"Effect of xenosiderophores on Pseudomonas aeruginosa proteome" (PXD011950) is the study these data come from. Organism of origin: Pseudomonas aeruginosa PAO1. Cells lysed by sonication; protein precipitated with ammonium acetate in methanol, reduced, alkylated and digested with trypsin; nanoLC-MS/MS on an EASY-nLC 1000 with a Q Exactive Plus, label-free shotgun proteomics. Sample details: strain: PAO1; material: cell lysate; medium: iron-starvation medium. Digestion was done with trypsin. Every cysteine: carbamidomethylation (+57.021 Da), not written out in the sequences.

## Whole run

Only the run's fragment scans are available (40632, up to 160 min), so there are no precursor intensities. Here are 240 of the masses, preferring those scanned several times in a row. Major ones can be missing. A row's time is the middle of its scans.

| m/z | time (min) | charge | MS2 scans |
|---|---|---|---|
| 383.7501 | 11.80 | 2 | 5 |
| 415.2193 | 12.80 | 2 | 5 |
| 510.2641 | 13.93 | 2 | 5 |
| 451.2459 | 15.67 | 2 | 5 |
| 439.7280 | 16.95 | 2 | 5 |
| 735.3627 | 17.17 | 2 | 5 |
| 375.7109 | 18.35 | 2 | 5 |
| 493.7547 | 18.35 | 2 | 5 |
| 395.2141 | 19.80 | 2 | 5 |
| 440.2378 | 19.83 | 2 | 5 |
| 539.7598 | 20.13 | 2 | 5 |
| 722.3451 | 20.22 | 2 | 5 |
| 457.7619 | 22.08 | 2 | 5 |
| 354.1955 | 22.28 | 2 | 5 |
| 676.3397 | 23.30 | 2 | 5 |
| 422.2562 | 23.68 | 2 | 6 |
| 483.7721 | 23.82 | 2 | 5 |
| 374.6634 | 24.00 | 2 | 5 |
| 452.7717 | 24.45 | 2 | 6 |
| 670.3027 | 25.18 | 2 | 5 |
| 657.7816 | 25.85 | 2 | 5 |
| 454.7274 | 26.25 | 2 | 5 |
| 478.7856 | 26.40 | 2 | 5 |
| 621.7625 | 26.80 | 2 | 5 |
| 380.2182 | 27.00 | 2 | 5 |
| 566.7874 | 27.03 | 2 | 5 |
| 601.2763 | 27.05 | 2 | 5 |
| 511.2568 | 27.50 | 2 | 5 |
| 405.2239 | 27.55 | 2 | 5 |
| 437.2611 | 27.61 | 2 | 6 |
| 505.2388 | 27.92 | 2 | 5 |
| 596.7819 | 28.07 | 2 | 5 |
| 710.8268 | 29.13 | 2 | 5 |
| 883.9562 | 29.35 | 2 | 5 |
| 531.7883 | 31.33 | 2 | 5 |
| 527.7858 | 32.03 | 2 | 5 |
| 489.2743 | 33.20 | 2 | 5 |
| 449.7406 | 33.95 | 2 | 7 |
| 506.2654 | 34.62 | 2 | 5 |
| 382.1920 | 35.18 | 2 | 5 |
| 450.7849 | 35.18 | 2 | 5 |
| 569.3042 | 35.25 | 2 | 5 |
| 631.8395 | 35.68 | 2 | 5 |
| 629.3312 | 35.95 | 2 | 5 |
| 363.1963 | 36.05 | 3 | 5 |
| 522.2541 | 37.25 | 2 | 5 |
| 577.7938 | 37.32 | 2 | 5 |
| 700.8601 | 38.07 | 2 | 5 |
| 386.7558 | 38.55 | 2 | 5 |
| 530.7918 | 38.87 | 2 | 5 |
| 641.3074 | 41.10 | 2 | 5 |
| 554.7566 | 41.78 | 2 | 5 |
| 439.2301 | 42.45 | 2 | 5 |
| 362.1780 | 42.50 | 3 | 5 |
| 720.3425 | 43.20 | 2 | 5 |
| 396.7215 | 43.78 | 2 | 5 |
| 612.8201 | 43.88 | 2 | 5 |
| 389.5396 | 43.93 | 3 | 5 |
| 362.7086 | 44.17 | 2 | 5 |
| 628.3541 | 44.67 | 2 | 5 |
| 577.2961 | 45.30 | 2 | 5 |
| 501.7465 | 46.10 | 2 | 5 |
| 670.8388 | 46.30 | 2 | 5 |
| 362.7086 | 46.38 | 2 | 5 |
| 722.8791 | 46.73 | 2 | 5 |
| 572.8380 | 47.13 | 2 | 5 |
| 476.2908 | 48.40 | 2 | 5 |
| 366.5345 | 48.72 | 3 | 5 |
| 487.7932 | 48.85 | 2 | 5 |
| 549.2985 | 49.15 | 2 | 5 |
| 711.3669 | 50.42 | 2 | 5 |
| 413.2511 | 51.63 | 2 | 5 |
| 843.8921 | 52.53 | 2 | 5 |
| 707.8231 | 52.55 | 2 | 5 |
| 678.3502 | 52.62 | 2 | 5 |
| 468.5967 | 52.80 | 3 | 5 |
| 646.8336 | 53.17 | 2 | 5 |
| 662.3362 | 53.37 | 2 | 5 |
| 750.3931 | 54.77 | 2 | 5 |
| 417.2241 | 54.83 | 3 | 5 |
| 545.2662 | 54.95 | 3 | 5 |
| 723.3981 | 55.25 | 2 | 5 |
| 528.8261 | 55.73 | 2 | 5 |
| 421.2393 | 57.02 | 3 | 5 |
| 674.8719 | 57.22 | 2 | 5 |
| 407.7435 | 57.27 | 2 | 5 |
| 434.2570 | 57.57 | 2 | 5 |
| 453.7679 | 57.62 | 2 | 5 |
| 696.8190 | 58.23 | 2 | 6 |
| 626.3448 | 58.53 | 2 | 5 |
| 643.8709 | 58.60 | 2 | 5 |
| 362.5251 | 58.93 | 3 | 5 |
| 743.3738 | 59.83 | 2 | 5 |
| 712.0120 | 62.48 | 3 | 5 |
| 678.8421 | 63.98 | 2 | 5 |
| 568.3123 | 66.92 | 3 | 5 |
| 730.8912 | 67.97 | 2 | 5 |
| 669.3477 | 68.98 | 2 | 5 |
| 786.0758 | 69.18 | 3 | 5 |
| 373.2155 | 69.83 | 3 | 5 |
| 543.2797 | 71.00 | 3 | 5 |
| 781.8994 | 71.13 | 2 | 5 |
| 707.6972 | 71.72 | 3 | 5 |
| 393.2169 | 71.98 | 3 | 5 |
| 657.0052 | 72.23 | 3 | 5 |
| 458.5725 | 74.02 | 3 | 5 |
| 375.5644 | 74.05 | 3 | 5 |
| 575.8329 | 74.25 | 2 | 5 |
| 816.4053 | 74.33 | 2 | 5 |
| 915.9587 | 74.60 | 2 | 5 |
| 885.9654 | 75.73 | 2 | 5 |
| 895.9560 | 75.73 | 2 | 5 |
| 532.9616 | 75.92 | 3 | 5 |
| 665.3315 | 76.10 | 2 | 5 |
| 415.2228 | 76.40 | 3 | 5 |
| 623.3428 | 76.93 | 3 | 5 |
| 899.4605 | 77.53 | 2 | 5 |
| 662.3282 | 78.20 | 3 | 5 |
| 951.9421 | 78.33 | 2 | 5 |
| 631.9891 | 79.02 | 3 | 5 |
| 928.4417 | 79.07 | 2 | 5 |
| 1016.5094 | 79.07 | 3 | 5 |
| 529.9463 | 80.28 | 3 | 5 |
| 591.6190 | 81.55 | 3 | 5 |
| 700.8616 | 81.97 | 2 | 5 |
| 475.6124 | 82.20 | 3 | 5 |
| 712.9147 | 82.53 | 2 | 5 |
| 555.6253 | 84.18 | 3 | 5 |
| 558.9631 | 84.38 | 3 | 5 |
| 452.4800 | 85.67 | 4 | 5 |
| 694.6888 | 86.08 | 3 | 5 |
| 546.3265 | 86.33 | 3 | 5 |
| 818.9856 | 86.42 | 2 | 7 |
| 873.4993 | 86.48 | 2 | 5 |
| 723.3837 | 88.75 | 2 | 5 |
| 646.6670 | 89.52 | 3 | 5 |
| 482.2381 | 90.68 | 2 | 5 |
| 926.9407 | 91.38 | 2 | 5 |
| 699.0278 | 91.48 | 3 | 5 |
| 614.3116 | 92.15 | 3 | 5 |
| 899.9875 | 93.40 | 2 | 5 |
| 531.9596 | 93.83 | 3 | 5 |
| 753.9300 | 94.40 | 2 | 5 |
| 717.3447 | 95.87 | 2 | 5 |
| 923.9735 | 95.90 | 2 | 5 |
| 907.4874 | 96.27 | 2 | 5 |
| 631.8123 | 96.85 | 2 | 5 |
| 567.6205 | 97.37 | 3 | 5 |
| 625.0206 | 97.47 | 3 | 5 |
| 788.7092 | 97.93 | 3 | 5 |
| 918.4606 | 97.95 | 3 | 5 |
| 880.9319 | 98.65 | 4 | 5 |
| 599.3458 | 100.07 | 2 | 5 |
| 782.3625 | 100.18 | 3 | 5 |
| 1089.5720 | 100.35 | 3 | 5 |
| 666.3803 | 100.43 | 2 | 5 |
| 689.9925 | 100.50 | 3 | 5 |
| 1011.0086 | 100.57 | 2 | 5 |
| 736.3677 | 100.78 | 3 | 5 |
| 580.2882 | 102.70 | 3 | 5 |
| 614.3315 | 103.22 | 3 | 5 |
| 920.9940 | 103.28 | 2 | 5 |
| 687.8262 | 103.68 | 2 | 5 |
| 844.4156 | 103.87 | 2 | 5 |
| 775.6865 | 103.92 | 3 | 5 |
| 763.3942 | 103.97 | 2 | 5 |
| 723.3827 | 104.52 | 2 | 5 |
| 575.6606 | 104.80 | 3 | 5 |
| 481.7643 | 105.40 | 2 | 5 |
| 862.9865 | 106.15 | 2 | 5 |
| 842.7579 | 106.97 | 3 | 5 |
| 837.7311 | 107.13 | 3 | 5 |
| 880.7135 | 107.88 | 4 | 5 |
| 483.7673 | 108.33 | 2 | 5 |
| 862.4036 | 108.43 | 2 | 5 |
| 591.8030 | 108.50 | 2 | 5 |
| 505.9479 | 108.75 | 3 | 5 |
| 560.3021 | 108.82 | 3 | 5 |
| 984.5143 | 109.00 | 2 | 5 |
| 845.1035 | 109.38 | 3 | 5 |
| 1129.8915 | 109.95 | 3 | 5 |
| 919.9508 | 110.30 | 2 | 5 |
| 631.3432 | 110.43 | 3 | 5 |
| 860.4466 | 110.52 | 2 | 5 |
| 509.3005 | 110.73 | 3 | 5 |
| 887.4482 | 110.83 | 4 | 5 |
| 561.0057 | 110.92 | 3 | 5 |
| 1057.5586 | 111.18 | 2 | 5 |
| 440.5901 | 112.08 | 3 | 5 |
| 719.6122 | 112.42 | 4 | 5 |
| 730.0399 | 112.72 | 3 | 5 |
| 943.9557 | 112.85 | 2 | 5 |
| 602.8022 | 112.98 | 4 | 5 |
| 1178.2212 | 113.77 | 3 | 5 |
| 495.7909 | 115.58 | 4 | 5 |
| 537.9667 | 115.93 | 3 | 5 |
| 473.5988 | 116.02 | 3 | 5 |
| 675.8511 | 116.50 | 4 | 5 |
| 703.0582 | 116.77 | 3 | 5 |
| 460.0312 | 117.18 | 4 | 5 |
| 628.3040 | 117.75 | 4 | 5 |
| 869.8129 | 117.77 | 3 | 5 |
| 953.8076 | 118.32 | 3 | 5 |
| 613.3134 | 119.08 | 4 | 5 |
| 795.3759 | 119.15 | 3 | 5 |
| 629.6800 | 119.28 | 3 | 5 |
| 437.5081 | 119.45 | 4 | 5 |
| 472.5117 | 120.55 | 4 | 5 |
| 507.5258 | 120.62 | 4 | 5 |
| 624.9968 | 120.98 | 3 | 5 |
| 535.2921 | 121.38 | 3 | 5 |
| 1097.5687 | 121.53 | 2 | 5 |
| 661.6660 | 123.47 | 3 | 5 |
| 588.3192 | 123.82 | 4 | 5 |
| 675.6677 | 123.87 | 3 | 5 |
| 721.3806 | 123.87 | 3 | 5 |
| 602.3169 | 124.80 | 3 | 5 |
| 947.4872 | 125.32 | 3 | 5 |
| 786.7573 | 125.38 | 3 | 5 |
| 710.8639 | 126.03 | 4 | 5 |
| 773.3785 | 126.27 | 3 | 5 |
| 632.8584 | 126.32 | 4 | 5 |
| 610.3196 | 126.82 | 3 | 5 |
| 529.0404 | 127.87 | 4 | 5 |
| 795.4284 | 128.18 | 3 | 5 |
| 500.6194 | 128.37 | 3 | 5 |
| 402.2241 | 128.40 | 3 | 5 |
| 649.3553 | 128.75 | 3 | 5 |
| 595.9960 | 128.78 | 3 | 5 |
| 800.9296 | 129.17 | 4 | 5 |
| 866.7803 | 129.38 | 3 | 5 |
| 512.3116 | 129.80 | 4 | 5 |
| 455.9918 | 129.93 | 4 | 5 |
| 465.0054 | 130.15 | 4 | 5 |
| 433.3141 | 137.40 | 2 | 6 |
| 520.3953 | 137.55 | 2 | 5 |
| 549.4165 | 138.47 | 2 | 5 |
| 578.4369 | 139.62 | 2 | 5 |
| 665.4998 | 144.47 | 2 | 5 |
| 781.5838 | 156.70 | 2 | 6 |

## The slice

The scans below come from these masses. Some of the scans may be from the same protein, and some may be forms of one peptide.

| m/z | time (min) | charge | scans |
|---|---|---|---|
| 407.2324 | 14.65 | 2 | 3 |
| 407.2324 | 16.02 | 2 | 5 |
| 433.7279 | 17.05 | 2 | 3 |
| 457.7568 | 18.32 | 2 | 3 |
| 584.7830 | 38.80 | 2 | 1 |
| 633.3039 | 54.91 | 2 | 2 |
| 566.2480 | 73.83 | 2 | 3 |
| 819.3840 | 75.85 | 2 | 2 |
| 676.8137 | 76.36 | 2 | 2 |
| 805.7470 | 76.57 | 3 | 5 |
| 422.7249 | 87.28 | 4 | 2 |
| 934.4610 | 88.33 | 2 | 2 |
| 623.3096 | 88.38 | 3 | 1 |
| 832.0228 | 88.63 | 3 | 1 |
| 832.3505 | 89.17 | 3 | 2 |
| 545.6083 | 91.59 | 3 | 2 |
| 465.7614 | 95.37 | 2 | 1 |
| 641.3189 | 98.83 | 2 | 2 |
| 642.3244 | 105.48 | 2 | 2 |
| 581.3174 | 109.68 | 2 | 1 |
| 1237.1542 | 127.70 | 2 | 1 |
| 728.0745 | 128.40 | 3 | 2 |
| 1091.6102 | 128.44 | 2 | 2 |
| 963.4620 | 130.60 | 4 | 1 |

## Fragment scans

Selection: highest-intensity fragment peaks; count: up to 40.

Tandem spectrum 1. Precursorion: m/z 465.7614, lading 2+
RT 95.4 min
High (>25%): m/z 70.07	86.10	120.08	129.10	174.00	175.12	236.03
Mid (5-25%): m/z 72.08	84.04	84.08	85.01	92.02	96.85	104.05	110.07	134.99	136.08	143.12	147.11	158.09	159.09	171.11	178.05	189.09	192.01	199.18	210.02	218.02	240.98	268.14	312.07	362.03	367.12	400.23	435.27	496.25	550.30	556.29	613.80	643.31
ID: [Gln->pyro-Glu]-QRLDFLR
Confidence in the match: 0.99
From: Lysozyme inhibitor LprI-like N-terminal domain-containing protein (PA3021, Q9HZI5)
Assignments: 175.12 is y1; 435.27 is y3; 550.30 is y4; 268.14 is b2; 496.25 is b4; 643.31 is b5; 158.09 is y1-NH3; 84.04 is a1; 86.10 is immonium L/I; 120.08 is immonium F

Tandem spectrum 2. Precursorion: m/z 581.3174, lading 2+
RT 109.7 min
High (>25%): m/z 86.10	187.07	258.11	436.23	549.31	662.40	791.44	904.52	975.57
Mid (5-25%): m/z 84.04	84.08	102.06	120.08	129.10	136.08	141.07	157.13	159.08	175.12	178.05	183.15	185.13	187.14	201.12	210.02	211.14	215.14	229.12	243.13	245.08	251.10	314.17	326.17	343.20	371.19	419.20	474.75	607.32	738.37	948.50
ID: GEALELINFR
Confidence in the match: 0.99
From: Isoleucine--tRNA ligase (ileS, Q9HVM4)
Assignments: 175.12 is y1; 436.23 is y3; 549.31 is y4; 662.40 is y5; 791.44 is y6; 904.52 is y7; 975.57 is y8; 187.07 is b2; 258.11 is b3; 371.19 is b4; 419.20 is y3-NH3; 159.08 is a2; 343.20 is a4; 157.13 is internal-AL-CO; 185.13 is internal-AL; 215.14 is internal-LE-CO; 243.13 is internal-LE; 314.17 is internal-EAL; 84.04 is immonium E-H2O; 86.10 is immonium L/I; 102.06 is immonium E; 120.08 is immonium F

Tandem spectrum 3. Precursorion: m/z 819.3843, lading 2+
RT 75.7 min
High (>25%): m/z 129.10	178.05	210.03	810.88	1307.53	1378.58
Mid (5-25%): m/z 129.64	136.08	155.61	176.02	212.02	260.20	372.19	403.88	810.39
ID: ERECLSTGCVDAKL
Confidence in the match: 0.60
From: Lysozyme inhibitor LprI-like N-terminal domain-containing protein (PA3021, Q9HZI5), if the peptide is right
Assignments: 260.20 is y2; 1307.53 is b11; 1378.58 is b12; 810.39 is precursor-H2O++; 810.88 is precursor-NH3++

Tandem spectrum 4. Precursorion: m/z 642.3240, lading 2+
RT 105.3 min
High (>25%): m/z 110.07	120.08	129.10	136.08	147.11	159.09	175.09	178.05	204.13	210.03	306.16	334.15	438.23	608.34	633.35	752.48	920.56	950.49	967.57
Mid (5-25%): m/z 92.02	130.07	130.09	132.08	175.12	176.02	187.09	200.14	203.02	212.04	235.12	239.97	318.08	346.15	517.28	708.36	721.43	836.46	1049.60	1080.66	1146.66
ID: FWNDIGLYQK
Confidence in the match: 0.99
From: Isoleucine--tRNA ligase (ileS, Q9HVM4)
Assignments: 147.11 is y1; 438.23 is y3; 608.34 is y5; 721.43 is y6; 836.46 is y7; 950.49 is y8; 334.15 is b2; 129.10 is y1-H2O; 130.09 is y1-NH3; 306.16 is a2; 120.08 is immonium F; 136.08 is immonium Y; 159.09 is immonium W

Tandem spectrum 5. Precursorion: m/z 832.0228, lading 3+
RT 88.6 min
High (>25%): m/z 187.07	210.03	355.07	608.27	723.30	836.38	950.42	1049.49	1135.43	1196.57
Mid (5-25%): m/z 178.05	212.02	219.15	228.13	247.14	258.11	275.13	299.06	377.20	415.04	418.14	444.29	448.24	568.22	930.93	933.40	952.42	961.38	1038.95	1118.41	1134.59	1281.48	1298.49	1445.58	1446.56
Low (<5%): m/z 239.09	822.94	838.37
ID: DAACSESKDNGYFVNLDCATEK
Confidence in the match: 0.99
From: Lysozyme inhibitor LprI-like N-terminal domain-containing protein (PA3021, Q9HZI5)
Assignments: 377.20 is y3; 448.24 is y4; 608.27 is y5; 723.30 is y6; 836.38 is y7; 950.42 is y8; 1049.49 is y9; 1196.57 is y10; 930.93 is y16++; 187.07 is b2; 258.11 is b3; 418.14 is b4; 1135.43 is b11; 568.22 is b11++; 1298.49 is b12; 933.40 is y8-NH3; 1118.41 is b11-NH3; 1281.48 is b12-NH3; 219.15 is internal-FV-CO; 228.13 is internal-NL; 247.14 is internal-FV

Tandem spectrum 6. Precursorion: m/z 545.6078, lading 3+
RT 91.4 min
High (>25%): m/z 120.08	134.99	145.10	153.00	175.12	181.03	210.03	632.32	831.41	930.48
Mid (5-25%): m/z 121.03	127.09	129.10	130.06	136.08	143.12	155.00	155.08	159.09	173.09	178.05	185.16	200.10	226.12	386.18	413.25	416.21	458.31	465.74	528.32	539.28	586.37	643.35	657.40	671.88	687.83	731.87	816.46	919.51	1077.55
ID: ATAQWFVGMDKQPR
Confidence in the match: 0.99
From: Isoleucine--tRNA ligase (ileS, Q9HVM4)
Assignments: 175.12 is y1; 528.32 is y4; 643.35 is y5; 831.41 is y7; 416.21 is y7++; 930.48 is y8; 465.74 is y8++; 1077.55 is y9; 539.28 is y9++; 632.32 is y10++; 731.87 is y12++; 173.09 is b2; 687.83 is y11-NH3++; 155.08 is b2-H2O; 226.12 is b3-H2O; 145.10 is a2; 200.10 is internal-AQ; 386.18 is internal-AQW; 120.08 is immonium F; 159.09 is immonium W

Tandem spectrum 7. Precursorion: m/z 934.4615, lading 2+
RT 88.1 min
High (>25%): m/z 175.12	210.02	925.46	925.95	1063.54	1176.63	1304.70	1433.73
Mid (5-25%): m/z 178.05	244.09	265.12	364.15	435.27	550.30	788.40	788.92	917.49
ID: EYAAEQIEGQKADFIR
Confidence in the match: 0.99
From: Isoleucine--tRNA ligase (ileS, Q9HVM4)
Assignments: 175.12 is y1; 435.27 is y3; 550.30 is y4; 1063.54 is y9; 1176.63 is y10; 1304.70 is y11; 1433.73 is y12; 788.40 is y14++; 364.15 is b3; 917.49 is y8-NH3; 265.12 is a2; 925.46 is precursor-H2O++; 925.95 is precursor-NH3++

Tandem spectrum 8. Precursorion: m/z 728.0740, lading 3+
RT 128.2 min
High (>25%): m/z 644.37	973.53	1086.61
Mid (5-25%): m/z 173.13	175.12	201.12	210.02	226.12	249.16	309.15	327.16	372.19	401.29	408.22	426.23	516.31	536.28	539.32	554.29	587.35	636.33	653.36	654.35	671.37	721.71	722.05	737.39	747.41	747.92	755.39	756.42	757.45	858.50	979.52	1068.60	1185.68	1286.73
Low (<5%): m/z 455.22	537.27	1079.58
ID: SLGNTVVPQTVIDTLGADILR
Confidence in the match: 0.99
From: Isoleucine--tRNA ligase (ileS, Q9HVM4)
Assignments: 175.12 is y1; 401.29 is y3; 516.31 is y4; 587.35 is y5; 644.37 is y6; 757.45 is y7; 858.50 is y8; 973.53 is y9; 1086.61 is y10; 1185.68 is y11; 1286.73 is y12; 756.42 is y14++; 201.12 is b2; 372.19 is b4; 671.37 is b7; 1068.60 is y10-H2O; 455.22 is b5-H2O; 554.29 is b6-H2O; 653.36 is b7-H2O; 654.35 is b7-NH3; 979.52 is b10-H2O; 173.13 is a2; 226.12 is internal-PQ; 309.15 is internal-PQT-H2O; 327.16 is internal-PQT; 426.23 is internal-VPQT; 539.32 is internal-PQTVI

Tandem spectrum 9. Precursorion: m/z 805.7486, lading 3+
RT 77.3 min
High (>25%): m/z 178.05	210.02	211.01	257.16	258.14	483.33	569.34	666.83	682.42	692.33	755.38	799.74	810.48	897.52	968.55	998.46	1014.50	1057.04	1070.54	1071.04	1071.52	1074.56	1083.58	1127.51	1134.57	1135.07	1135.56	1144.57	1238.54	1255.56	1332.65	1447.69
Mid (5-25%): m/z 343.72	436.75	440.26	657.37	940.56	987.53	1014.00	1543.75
ID: unassigned
Some peaks fit a peptide that may have been co-isolated: IRDLALQSANGSNSDADRAALQK (3+), giving 569.34 is b5; 682.42 is b6; 810.48 is b7; 897.52 is b8; 987.53 is y9; 1074.56 is y10; 1332.65 is y13

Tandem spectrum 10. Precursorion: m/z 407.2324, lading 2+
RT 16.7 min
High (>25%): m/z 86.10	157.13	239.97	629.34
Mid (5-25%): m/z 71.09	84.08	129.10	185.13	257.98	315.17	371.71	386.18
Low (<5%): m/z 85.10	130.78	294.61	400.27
ID: AIGGDRPK
Confidence in the match: 0.70
From: Isoleucine--tRNA ligase (ileS, Q9HVM4), if the peptide is right
Assignments: 400.27 is y3; 629.34 is y6; 315.17 is y6++; 371.71 is y7++; 185.13 is b2; 129.10 is y1-H2O; 157.13 is a2; 386.18 is internal-GGDR; 84.08 is immonium K-NH3; 86.10 is immonium L/I

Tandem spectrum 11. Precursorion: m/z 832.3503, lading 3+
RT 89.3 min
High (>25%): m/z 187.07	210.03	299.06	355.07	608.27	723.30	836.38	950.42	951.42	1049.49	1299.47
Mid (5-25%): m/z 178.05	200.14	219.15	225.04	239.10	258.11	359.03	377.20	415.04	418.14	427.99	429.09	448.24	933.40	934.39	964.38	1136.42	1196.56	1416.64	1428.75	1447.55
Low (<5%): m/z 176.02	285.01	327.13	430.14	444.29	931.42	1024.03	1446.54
Compared with scan 5, the neutral mass is about 0.98 Da heavier. Recurring here: that scan's y3, y4, y5, y6, y7, y8, y9 and y10. Shifted by that mass, divided by the ion's charge: that scan's b11 to 1136.42, b12 to 1299.47, y16++ to 931.42.
ID: DAACSESKDN[Deamidated]GYFVNLDCATEK
Confidence in the match: 0.95
From: Lysozyme inhibitor LprI-like N-terminal domain-containing protein (PA3021, Q9HZI5)
Assignments: 377.20 is y3; 448.24 is y4; 608.27 is y5; 723.30 is y6; 836.38 is y7; 950.42 is y8; 1049.49 is y9; 1196.56 is y10; 1416.64 is y12; 931.42 is y16++; 187.07 is b2; 258.11 is b3; 418.14 is b4; 964.38 is b9; 1136.42 is b11; 1299.47 is b12; 1446.54 is b13; 933.40 is y8-NH3; 1447.55 is b13 13C

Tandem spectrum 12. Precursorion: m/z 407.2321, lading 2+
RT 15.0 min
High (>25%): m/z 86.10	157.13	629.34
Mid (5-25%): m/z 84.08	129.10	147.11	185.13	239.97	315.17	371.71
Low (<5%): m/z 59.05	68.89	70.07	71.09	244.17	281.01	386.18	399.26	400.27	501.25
ID: AIGGDRPK
Confidence in the match: 0.90
From: Isoleucine--tRNA ligase (ileS, Q9HVM4)
Assignments: 147.11 is y1; 244.17 is y2; 400.27 is y3; 629.34 is y6; 315.17 is y6++; 371.71 is y7++; 185.13 is b2; 129.10 is y1-H2O; 157.13 is a2; 386.18 is internal-GGDR; 70.07 is immonium P; 84.08 is immonium K-NH3; 86.10 is immonium L/I

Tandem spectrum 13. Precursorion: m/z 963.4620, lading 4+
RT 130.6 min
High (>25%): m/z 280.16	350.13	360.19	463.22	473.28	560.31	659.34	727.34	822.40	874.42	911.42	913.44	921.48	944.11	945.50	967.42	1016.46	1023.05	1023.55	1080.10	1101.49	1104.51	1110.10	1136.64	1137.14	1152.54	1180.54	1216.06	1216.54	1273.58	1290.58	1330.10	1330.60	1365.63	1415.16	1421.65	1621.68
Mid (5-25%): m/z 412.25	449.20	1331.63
ID: LSPVYLADYVALDAGTGIVHSSPAYGEDDFYTCKR
Confidence in the match: 0.90
From: Isoleucine--tRNA ligase (ileS, Q9HVM4)
Assignments: 727.34 is y5; 874.42 is y6; 1621.68 is y13; 1016.46 is y17++; 1101.49 is y19++; 1180.54 is y21++; 1216.06 is y22++; 1273.58 is y23++; 1330.10 is y24++; 1365.63 is y25++; 1415.16 is y26++; 560.31 is b5; 280.16 is b3-H2O; 350.13 is internal-ADY; 360.19 is internal-PVY; 449.20 is internal-ADYV; 463.22 is internal-YLAD; 473.28 is internal-PVYL; 659.34 is internal-PVYLAD; 1330.60 is y24++ 13C

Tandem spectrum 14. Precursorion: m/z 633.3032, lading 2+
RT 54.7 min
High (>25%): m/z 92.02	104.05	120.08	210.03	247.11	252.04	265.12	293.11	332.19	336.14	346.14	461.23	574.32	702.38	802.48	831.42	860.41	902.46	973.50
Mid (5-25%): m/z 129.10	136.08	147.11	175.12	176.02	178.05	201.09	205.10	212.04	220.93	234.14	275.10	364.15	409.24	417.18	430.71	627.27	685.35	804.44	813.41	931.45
Against scan 7, this peptide measures about 602.32 Da lighter. Shared peaks include that scan's b3. Moved by the same mass: scan 7's y9 to 461.23 (y4 here), y10 to 574.32 (y5 here), y11 to 702.38 (y6 here), y12 to 831.42 (y7 here).
ID: EYAAEQIEGQK
Confidence in the match: 0.99
From: Isoleucine--tRNA ligase (ileS, Q9HVM4)
Assignments: 147.11 is y1; 332.19 is y3; 461.23 is y4; 574.32 is y5; 702.38 is y6; 831.42 is y7; 902.46 is y8; 973.50 is y9; 293.11 is b2; 364.15 is b3; 129.10 is y1-H2O; 685.35 is y6-NH3; 813.41 is y7-H2O; 275.10 is b2-H2O; 346.14 is b3-H2O; 417.18 is b4-H2O; 265.12 is a2; 201.09 is internal-AE; 136.08 is immonium Y

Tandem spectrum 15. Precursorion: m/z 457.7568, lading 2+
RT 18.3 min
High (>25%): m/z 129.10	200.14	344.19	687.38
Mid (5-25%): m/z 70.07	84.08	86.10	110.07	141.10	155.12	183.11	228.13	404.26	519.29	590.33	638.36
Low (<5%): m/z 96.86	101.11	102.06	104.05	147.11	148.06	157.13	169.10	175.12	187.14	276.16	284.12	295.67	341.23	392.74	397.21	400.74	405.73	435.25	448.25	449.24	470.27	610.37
ID: NLPADKTR
Confidence in the match: 0.99
From: Isoleucine--tRNA ligase (ileS, Q9HVM4)
Assignments: 175.12 is y1; 404.26 is y3; 519.29 is y4; 590.33 is y5; 295.67 is y5++; 687.38 is y6; 344.19 is y6++; 400.74 is y7++; 228.13 is b2; 200.14 is a2; 449.24 is precursor-NH3++; 141.10 is internal-PA-CO; 169.10 is internal-PA; 284.12 is internal-PAD; 70.07 is immonium P; 84.08 is immonium K-NH3; 86.10 is immonium L/I; 101.11 is immonium K

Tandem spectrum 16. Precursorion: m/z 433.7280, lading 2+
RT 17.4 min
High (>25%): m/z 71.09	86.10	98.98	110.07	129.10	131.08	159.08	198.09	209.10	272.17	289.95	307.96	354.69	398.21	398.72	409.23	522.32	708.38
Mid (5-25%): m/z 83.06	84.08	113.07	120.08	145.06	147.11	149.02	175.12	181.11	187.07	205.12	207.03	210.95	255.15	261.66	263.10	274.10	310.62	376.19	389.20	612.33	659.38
ID: ASGELHPR
Confidence in the match: 0.99
From: Isoleucine--tRNA ligase (ileS, Q9HVM4)
Assignments: 175.12 is y1; 272.17 is y2; 409.23 is y3; 522.32 is y4; 261.66 is y4++; 708.38 is y6; 354.69 is y6++; 398.21 is y7++; 159.08 is b2; 255.15 is y2-NH3; 389.20 is y7-H2O++; 198.09 is b3-H2O; 131.08 is a2; 145.06 is internal-SG; 187.07 is internal-GE; 274.10 is internal-SGE; 86.10 is immonium L/I; 110.07 is immonium H

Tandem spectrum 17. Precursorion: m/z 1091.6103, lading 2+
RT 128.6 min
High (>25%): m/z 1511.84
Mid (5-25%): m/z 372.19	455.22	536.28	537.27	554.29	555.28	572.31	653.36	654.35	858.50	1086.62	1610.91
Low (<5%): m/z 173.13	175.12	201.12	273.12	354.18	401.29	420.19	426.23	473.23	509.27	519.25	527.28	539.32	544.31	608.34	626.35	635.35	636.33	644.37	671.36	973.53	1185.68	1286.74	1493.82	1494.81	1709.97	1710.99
Same neutral mass as scan 8, at another charge and at about the same time. Shared peaks include that scan's y1, y3, y6, y8, y9, y10, y11 and y12.
ID: SLGNTVVPQTVIDTLGADILR
Confidence in the match: 0.99
From: Isoleucine--tRNA ligase (ileS, Q9HVM4)
Assignments: 175.12 is y1; 401.29 is y3; 644.37 is y6; 858.50 is y8; 973.53 is y9; 1086.62 is y10; 1185.68 is y11; 1286.74 is y12; 1511.84 is y14; 1610.91 is y15; 1709.97 is y16; 201.12 is b2; 372.19 is b4; 473.23 is b5; 572.31 is b6; 626.35 is y6-H2O; 1493.82 is y14-H2O; 1494.81 is y14-NH3; 354.18 is b4-H2O; 455.22 is b5-H2O; 554.29 is b6-H2O; 653.36 is b7-H2O; 654.35 is b7-NH3; 173.13 is a2; 544.31 is a6; 273.12 is internal-GNT; 426.23 is internal-VPQT; 539.32 is internal-PQTVI

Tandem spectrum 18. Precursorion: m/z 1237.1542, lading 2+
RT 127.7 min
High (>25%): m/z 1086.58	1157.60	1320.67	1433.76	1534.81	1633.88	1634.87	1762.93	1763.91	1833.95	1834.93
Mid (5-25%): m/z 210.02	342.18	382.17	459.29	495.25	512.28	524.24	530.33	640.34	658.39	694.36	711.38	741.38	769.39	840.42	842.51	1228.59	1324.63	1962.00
ID: AVGGNLQAEVTLYAEDALQAQLAK
Confidence in the match: 0.99
From: Isoleucine--tRNA ligase (ileS, Q9HVM4)
Assignments: 459.29 is y4; 530.33 is y5; 658.39 is y6; 842.51 is y8; 1086.58 is y10; 1320.67 is y12; 1433.76 is y13; 1534.81 is y14; 1633.88 is y15; 1762.93 is y16; 1833.95 is y17; 1962.00 is y18; 512.28 is b6; 640.34 is b7; 711.38 is b8; 840.42 is b9; 382.17 is b5-NH3; 495.25 is b6-NH3; 342.18 is internal-GGNL; 1634.87 is y15 13C

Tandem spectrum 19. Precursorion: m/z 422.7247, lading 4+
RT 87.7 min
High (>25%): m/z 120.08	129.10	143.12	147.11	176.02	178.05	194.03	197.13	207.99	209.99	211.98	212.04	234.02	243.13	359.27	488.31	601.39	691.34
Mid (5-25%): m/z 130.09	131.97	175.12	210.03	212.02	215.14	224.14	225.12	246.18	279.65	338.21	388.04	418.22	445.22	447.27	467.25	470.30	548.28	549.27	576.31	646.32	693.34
ID: QLLTHGFTVDESGRK
Confidence in the match: 0.99
From: Isoleucine--tRNA ligase (ileS, Q9HVM4)
Assignments: 147.11 is y1; 447.27 is y4; 224.14 is y4++; 576.31 is y5; 691.34 is y6; 548.28 is y10++; 445.22 is y12+++; 693.34 is b13++; 129.10 is y1-H2O; 130.09 is y1-NH3; 279.65 is y5-H2O++; 225.12 is b2-NH3; 338.21 is b3-NH3; 418.22 is precursor-H2O++++; 120.08 is immonium F

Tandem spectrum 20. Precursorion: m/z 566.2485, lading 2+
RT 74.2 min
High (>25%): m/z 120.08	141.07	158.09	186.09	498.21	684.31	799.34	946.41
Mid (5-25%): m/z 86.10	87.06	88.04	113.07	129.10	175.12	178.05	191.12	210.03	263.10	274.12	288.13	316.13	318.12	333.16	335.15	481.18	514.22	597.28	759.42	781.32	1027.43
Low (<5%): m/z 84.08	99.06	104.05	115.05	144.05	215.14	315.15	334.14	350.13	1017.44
ID: NAFDSVYCR
Confidence in the match: 0.99
From: Lysozyme inhibitor LprI-like N-terminal domain-containing protein (PA3021, Q9HZI5)
Assignments: 175.12 is y1; 335.15 is y2; 498.21 is y3; 597.28 is y4; 684.31 is y5; 799.34 is y6; 946.41 is y7; 1017.44 is y8; 186.09 is b2; 333.16 is b3; 318.12 is y2-NH3; 481.18 is y3-NH3; 781.32 is y6-H2O; 315.15 is b3-H2O; 316.13 is b3-NH3; 87.06 is a1; 158.09 is a2; 263.10 is internal-FD; 334.14 is internal-AFD; 350.13 is internal-FDS; 88.04 is immonium D; 120.08 is immonium F

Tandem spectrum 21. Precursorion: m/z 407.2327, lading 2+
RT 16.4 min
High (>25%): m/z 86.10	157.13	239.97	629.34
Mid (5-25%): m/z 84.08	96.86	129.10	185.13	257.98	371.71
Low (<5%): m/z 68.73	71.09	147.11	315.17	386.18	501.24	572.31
The same precursor as scan 12. Shared peaks include scan 12's b2, y1, y6, y6++ and y7++.
ID: AIGGDRPK
Confidence in the match: 0.85
From: Isoleucine--tRNA ligase (ileS, Q9HVM4)
Assignments: 147.11 is y1; 572.31 is y5; 629.34 is y6; 315.17 is y6++; 371.71 is y7++; 185.13 is b2; 129.10 is y1-H2O; 157.13 is a2; 386.18 is internal-GGDR; 84.08 is immonium K-NH3; 86.10 is immonium L/I

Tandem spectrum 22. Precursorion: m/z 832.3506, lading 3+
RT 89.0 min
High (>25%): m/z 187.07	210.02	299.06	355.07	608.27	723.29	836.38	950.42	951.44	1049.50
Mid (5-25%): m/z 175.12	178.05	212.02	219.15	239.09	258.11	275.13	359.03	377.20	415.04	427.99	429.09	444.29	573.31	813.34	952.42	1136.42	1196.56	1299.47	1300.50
Same precursor as scan 11 and at about the same time. Shared peaks include that scan's b3, b12, y3, y5, y6, y7, y8 and y10.
ID: DAACSESKDN[Deamidated]GYFVNLDCATEK
Confidence in the match: 0.90
From: Lysozyme inhibitor LprI-like N-terminal domain-containing protein (PA3021, Q9HZI5)
Assignments: 377.20 is y3; 608.27 is y5; 723.29 is y6; 836.38 is y7; 950.42 is y8; 1196.56 is y10; 187.07 is b2; 258.11 is b3; 1299.47 is b12

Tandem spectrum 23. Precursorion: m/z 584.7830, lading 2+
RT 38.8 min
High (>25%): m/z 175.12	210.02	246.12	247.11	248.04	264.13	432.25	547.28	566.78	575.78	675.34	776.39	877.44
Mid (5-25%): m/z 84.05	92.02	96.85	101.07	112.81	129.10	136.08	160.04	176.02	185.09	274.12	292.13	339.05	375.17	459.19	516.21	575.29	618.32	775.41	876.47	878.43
ID: QYTTGAN[Deamidated]SVAR
Confidence in the match: 0.99
From: Isoleucine--tRNA ligase (ileS, Q9HVM4)
Assignments: 175.12 is y1; 432.25 is y4; 547.28 is y5; 618.32 is y6; 675.34 is y7; 776.39 is y8; 877.44 is y9; 292.13 is b2; 274.12 is b2-H2O; 375.17 is b3-H2O; 101.07 is a1; 264.13 is a2; 575.78 is precursor-H2O++; 84.05 is immonium Q-NH3; 136.08 is immonium Y

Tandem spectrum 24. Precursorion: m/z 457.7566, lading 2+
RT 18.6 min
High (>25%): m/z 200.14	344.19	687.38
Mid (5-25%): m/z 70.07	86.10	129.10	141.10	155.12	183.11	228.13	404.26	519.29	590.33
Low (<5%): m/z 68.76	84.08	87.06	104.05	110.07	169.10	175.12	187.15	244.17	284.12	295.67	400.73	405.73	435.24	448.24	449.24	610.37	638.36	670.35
Same precursor as scan 15 and at about the same time. Recurring here: that scan's y1, y3, y4, y5, y5++, y6, y6++ and y7++.
ID: NLPADKTR
Confidence in the match: 0.99
From: Isoleucine--tRNA ligase (ileS, Q9HVM4)
Assignments: 175.12 is y1; 404.26 is y3; 519.29 is y4; 590.33 is y5; 295.67 is y5++; 687.38 is y6; 344.19 is y6++; 400.73 is y7++; 228.13 is b2; 670.35 is y6-NH3; 87.06 is a1; 200.14 is a2; 449.24 is precursor-NH3++; 141.10 is internal-PA-CO; 169.10 is internal-PA; 284.12 is internal-PAD; 70.07 is immonium P; 84.08 is immonium K-NH3; 86.10 is immonium L/I

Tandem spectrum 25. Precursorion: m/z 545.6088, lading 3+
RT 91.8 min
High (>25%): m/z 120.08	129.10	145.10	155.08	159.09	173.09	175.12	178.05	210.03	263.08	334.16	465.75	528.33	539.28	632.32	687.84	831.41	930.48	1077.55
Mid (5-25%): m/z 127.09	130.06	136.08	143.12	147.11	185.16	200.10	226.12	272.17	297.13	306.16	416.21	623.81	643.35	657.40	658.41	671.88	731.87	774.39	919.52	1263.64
Same precursor as scan 6 and at about the same time. The peaks in common include that scan's y7, y7++, y8, y8++, y9, y9++, y10++ and y12++.
ID: ATAQWFVGMDKQPR
Confidence in the match: 0.99
From: Isoleucine--tRNA ligase (ileS, Q9HVM4)
Assignments: 175.12 is y1; 272.17 is y2; 528.33 is y4; 643.35 is y5; 774.39 is y6; 831.41 is y7; 416.21 is y7++; 930.48 is y8; 465.75 is y8++; 1077.55 is y9; 539.28 is y9++; 1263.64 is y10; 632.32 is y10++; 731.87 is y12++; 173.09 is b2; 623.81 is y10-NH3++; 687.84 is y11-NH3++; 155.08 is b2-H2O; 226.12 is b3-H2O; 145.10 is a2; 200.10 is internal-AQ; 306.16 is internal-WF-CO; 334.16 is internal-WF; 120.08 is immonium F; 159.09 is immonium W

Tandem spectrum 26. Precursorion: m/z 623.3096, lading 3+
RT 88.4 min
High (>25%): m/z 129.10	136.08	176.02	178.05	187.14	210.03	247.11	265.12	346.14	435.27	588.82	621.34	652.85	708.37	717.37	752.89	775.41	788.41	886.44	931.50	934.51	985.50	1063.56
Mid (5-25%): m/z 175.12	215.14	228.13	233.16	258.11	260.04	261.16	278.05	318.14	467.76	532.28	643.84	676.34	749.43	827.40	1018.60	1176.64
Same neutral mass as scan 7, at another charge and at about the same time. The peaks in common include that scan's y1, y3, y9, y10 and y14++.
ID: EYAAEQIEGQKADFIR
Confidence in the match: 0.99
From: Isoleucine--tRNA ligase (ileS, Q9HVM4)
Assignments: 175.12 is y1; 435.27 is y3; 621.34 is y5; 749.43 is y6; 934.51 is y8; 467.76 is y8++; 1063.56 is y9; 532.28 is y9++; 1176.64 is y10; 588.82 is y10++; 652.85 is y11++; 717.37 is y12++; 752.89 is y13++; 788.41 is y14++; 643.84 is y11-H2O++; 708.37 is y12-H2O++; 346.14 is b3-H2O; 265.12 is a2; 233.16 is internal-FI-CO; 258.11 is internal-EQ; 261.16 is internal-FI; 136.08 is immonium Y

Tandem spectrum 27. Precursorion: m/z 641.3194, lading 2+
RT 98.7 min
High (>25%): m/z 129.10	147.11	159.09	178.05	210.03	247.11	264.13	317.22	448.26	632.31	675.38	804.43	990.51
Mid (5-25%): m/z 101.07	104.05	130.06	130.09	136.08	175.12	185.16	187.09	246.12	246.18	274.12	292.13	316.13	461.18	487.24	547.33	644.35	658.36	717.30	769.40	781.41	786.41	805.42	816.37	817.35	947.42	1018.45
ID: QYWEQVMAVK
Confidence in the match: 0.99
From: Isoleucine--tRNA ligase (ileS, Q9HVM4)
Assignments: 147.11 is y1; 246.18 is y2; 317.22 is y3; 448.26 is y4; 547.33 is y5; 675.38 is y6; 804.43 is y7; 990.51 is y8; 292.13 is b2; 129.10 is y1-H2O; 130.09 is y1-NH3; 658.36 is y6-NH3; 786.41 is y7-H2O; 487.24 is y8-NH3++; 274.12 is b2-H2O; 461.18 is b3-NH3; 717.30 is b5-H2O; 816.37 is b6-H2O; 817.35 is b6-NH3; 1018.45 is b8-H2O; 101.07 is a1; 264.13 is a2; 632.31 is precursor-H2O++; 316.13 is internal-WE; 104.05 is immonium M; 136.08 is immonium Y; 159.09 is immonium W

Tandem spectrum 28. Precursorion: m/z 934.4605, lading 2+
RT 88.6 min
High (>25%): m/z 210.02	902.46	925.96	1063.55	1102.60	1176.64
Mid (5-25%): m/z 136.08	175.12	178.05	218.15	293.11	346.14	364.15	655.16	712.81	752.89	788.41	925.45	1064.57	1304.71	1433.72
Same neutral mass as scan 26, in a different charge state and at about the same time. Recurring here: that scan's y1, y9, y10, y13++ and y14++.
ID: EYAAEQIEGQKADFIR
Confidence in the match: 0.90
From: Isoleucine--tRNA ligase (ileS, Q9HVM4)
Assignments: 175.12 is y1; 1063.55 is y9; 1176.64 is y10; 1304.71 is y11; 1433.72 is y12; 752.89 is y13++; 788.41 is y14++; 293.11 is b2; 364.15 is b3; 346.14 is b3-H2O; 925.45 is precursor-H2O++; 925.96 is precursor-NH3++; 136.08 is immonium Y

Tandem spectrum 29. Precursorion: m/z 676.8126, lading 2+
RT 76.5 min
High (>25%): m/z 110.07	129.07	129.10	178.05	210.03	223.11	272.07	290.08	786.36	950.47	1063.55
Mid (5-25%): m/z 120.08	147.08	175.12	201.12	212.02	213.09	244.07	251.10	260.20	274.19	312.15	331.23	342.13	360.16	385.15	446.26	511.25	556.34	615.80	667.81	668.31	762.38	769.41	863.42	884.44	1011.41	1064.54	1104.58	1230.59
ID: ECLSTGCVDAKL
Confidence in the match: 0.99
From: Lysozyme inhibitor LprI-like N-terminal domain-containing protein (PA3021, Q9HZI5)
Assignments: 260.20 is y2; 331.23 is y3; 446.26 is y4; 762.38 is y7; 863.42 is y8; 950.47 is y9; 1063.55 is y10; 290.08 is b2; 272.07 is b2-H2O; 385.15 is b3-H2O; 667.81 is precursor-H2O++; 668.31 is precursor-NH3++

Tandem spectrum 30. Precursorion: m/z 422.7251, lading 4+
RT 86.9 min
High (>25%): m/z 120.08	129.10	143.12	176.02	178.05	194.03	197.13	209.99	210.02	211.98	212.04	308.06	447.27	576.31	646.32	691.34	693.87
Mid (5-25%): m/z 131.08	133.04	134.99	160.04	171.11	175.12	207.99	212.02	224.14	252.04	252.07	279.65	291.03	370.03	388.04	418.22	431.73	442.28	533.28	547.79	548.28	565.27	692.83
Same precursor as scan 19. The peaks in common include scan 19's y4, y4++, y5, y6 and y10++.
ID: QLLTHGFTVDESGRK
Confidence in the match: 0.90
From: Isoleucine--tRNA ligase (ileS, Q9HVM4)
Assignments: 447.27 is y4; 224.14 is y4++; 576.31 is y5; 691.34 is y6; 548.28 is y10++; 129.10 is y1-H2O; 279.65 is y5-H2O++; 547.79 is b10-H2O++; 418.22 is precursor-H2O++++; 120.08 is immonium F

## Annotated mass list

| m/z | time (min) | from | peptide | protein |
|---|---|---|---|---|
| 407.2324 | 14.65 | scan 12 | AIGGDRPK | ileS |
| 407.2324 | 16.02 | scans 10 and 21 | AIGGDRPK | ileS |
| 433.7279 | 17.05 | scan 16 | ASGELHPR | ileS |
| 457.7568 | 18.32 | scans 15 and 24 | NLPADKTR | ileS |
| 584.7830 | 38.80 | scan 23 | QYTTGAN[Deamidated]SVAR | ileS |
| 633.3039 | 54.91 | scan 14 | EYAAEQIEGQK | ileS |
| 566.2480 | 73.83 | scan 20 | NAFDSVYCR | Lysozyme inhibitor LprI-like N-terminal domain-containing protein (Q9HZI5) |
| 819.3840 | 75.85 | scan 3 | ERECLSTGCVDAKL (uncertain) | Lysozyme inhibitor LprI-like N-terminal domain-containing protein (Q9HZI5), if the peptide is right |
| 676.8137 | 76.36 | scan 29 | ECLSTGCVDAKL | Lysozyme inhibitor LprI-like N-terminal domain-containing protein (Q9HZI5) |
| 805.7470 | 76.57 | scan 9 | unknown | - |
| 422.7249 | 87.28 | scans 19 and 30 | QLLTHGFTVDESGRK | ileS |
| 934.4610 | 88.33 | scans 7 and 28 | EYAAEQIEGQKADFIR | ileS |
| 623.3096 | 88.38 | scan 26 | EYAAEQIEGQKADFIR | ileS |
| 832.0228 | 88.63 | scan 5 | DAACSESKDNGYFVNLDCATEK | Lysozyme inhibitor LprI-like N-terminal domain-containing protein (Q9HZI5) |
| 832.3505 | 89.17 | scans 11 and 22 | DAACSESKDN[Deamidated]GYFVNLDCATEK | Lysozyme inhibitor LprI-like N-terminal domain-containing protein (Q9HZI5) |
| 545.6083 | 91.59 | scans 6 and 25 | ATAQWFVGMDKQPR | ileS |
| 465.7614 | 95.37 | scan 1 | [Gln->pyro-Glu]-QRLDFLR | Lysozyme inhibitor LprI-like N-terminal domain-containing protein (Q9HZI5) |
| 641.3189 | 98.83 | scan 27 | QYWEQVMAVK | ileS |
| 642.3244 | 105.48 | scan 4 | FWNDIGLYQK | ileS |
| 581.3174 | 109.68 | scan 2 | GEALELINFR | ileS |
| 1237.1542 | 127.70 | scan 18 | AVGGNLQAEVTLYAEDALQAQLAK | ileS |
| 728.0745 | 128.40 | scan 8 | SLGNTVVPQTVIDTLGADILR | ileS |
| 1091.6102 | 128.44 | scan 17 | SLGNTVVPQTVIDTLGADILR | ileS |
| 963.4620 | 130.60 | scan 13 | LSPVYLADYVALDAGTGIVHSSPAYGEDDFYTCKR | ileS |

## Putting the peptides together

- Scans 1, 5, 11, 20, 22 and 29: 4 peptides of Lysozyme inhibitor LprI-like N-terminal domain-containing protein (PA3021, Q9HZI5). These scans cover residues 32-40, 82-103, 106-112 and 117-128 of its 128 residues. Scan 3 may belong here too.
- Scans 2, 4, 6, 7, 8, 12, 13, 14, 15, 16, 17, 18, 19, 21, 23, 24, 25, 26, 27, 28 and 30: 14 peptides of Isoleucine--tRNA ligase (ileS, Q9HVM4). These scans cover residues 31-40, 43-50, 113-120, 125-140, 294-303, 310-344, 415-428, 484-491, 594-608, 612-632, 741-751, 813-822 and 837-860 of its 943 residues. Scan 10 may belong here too.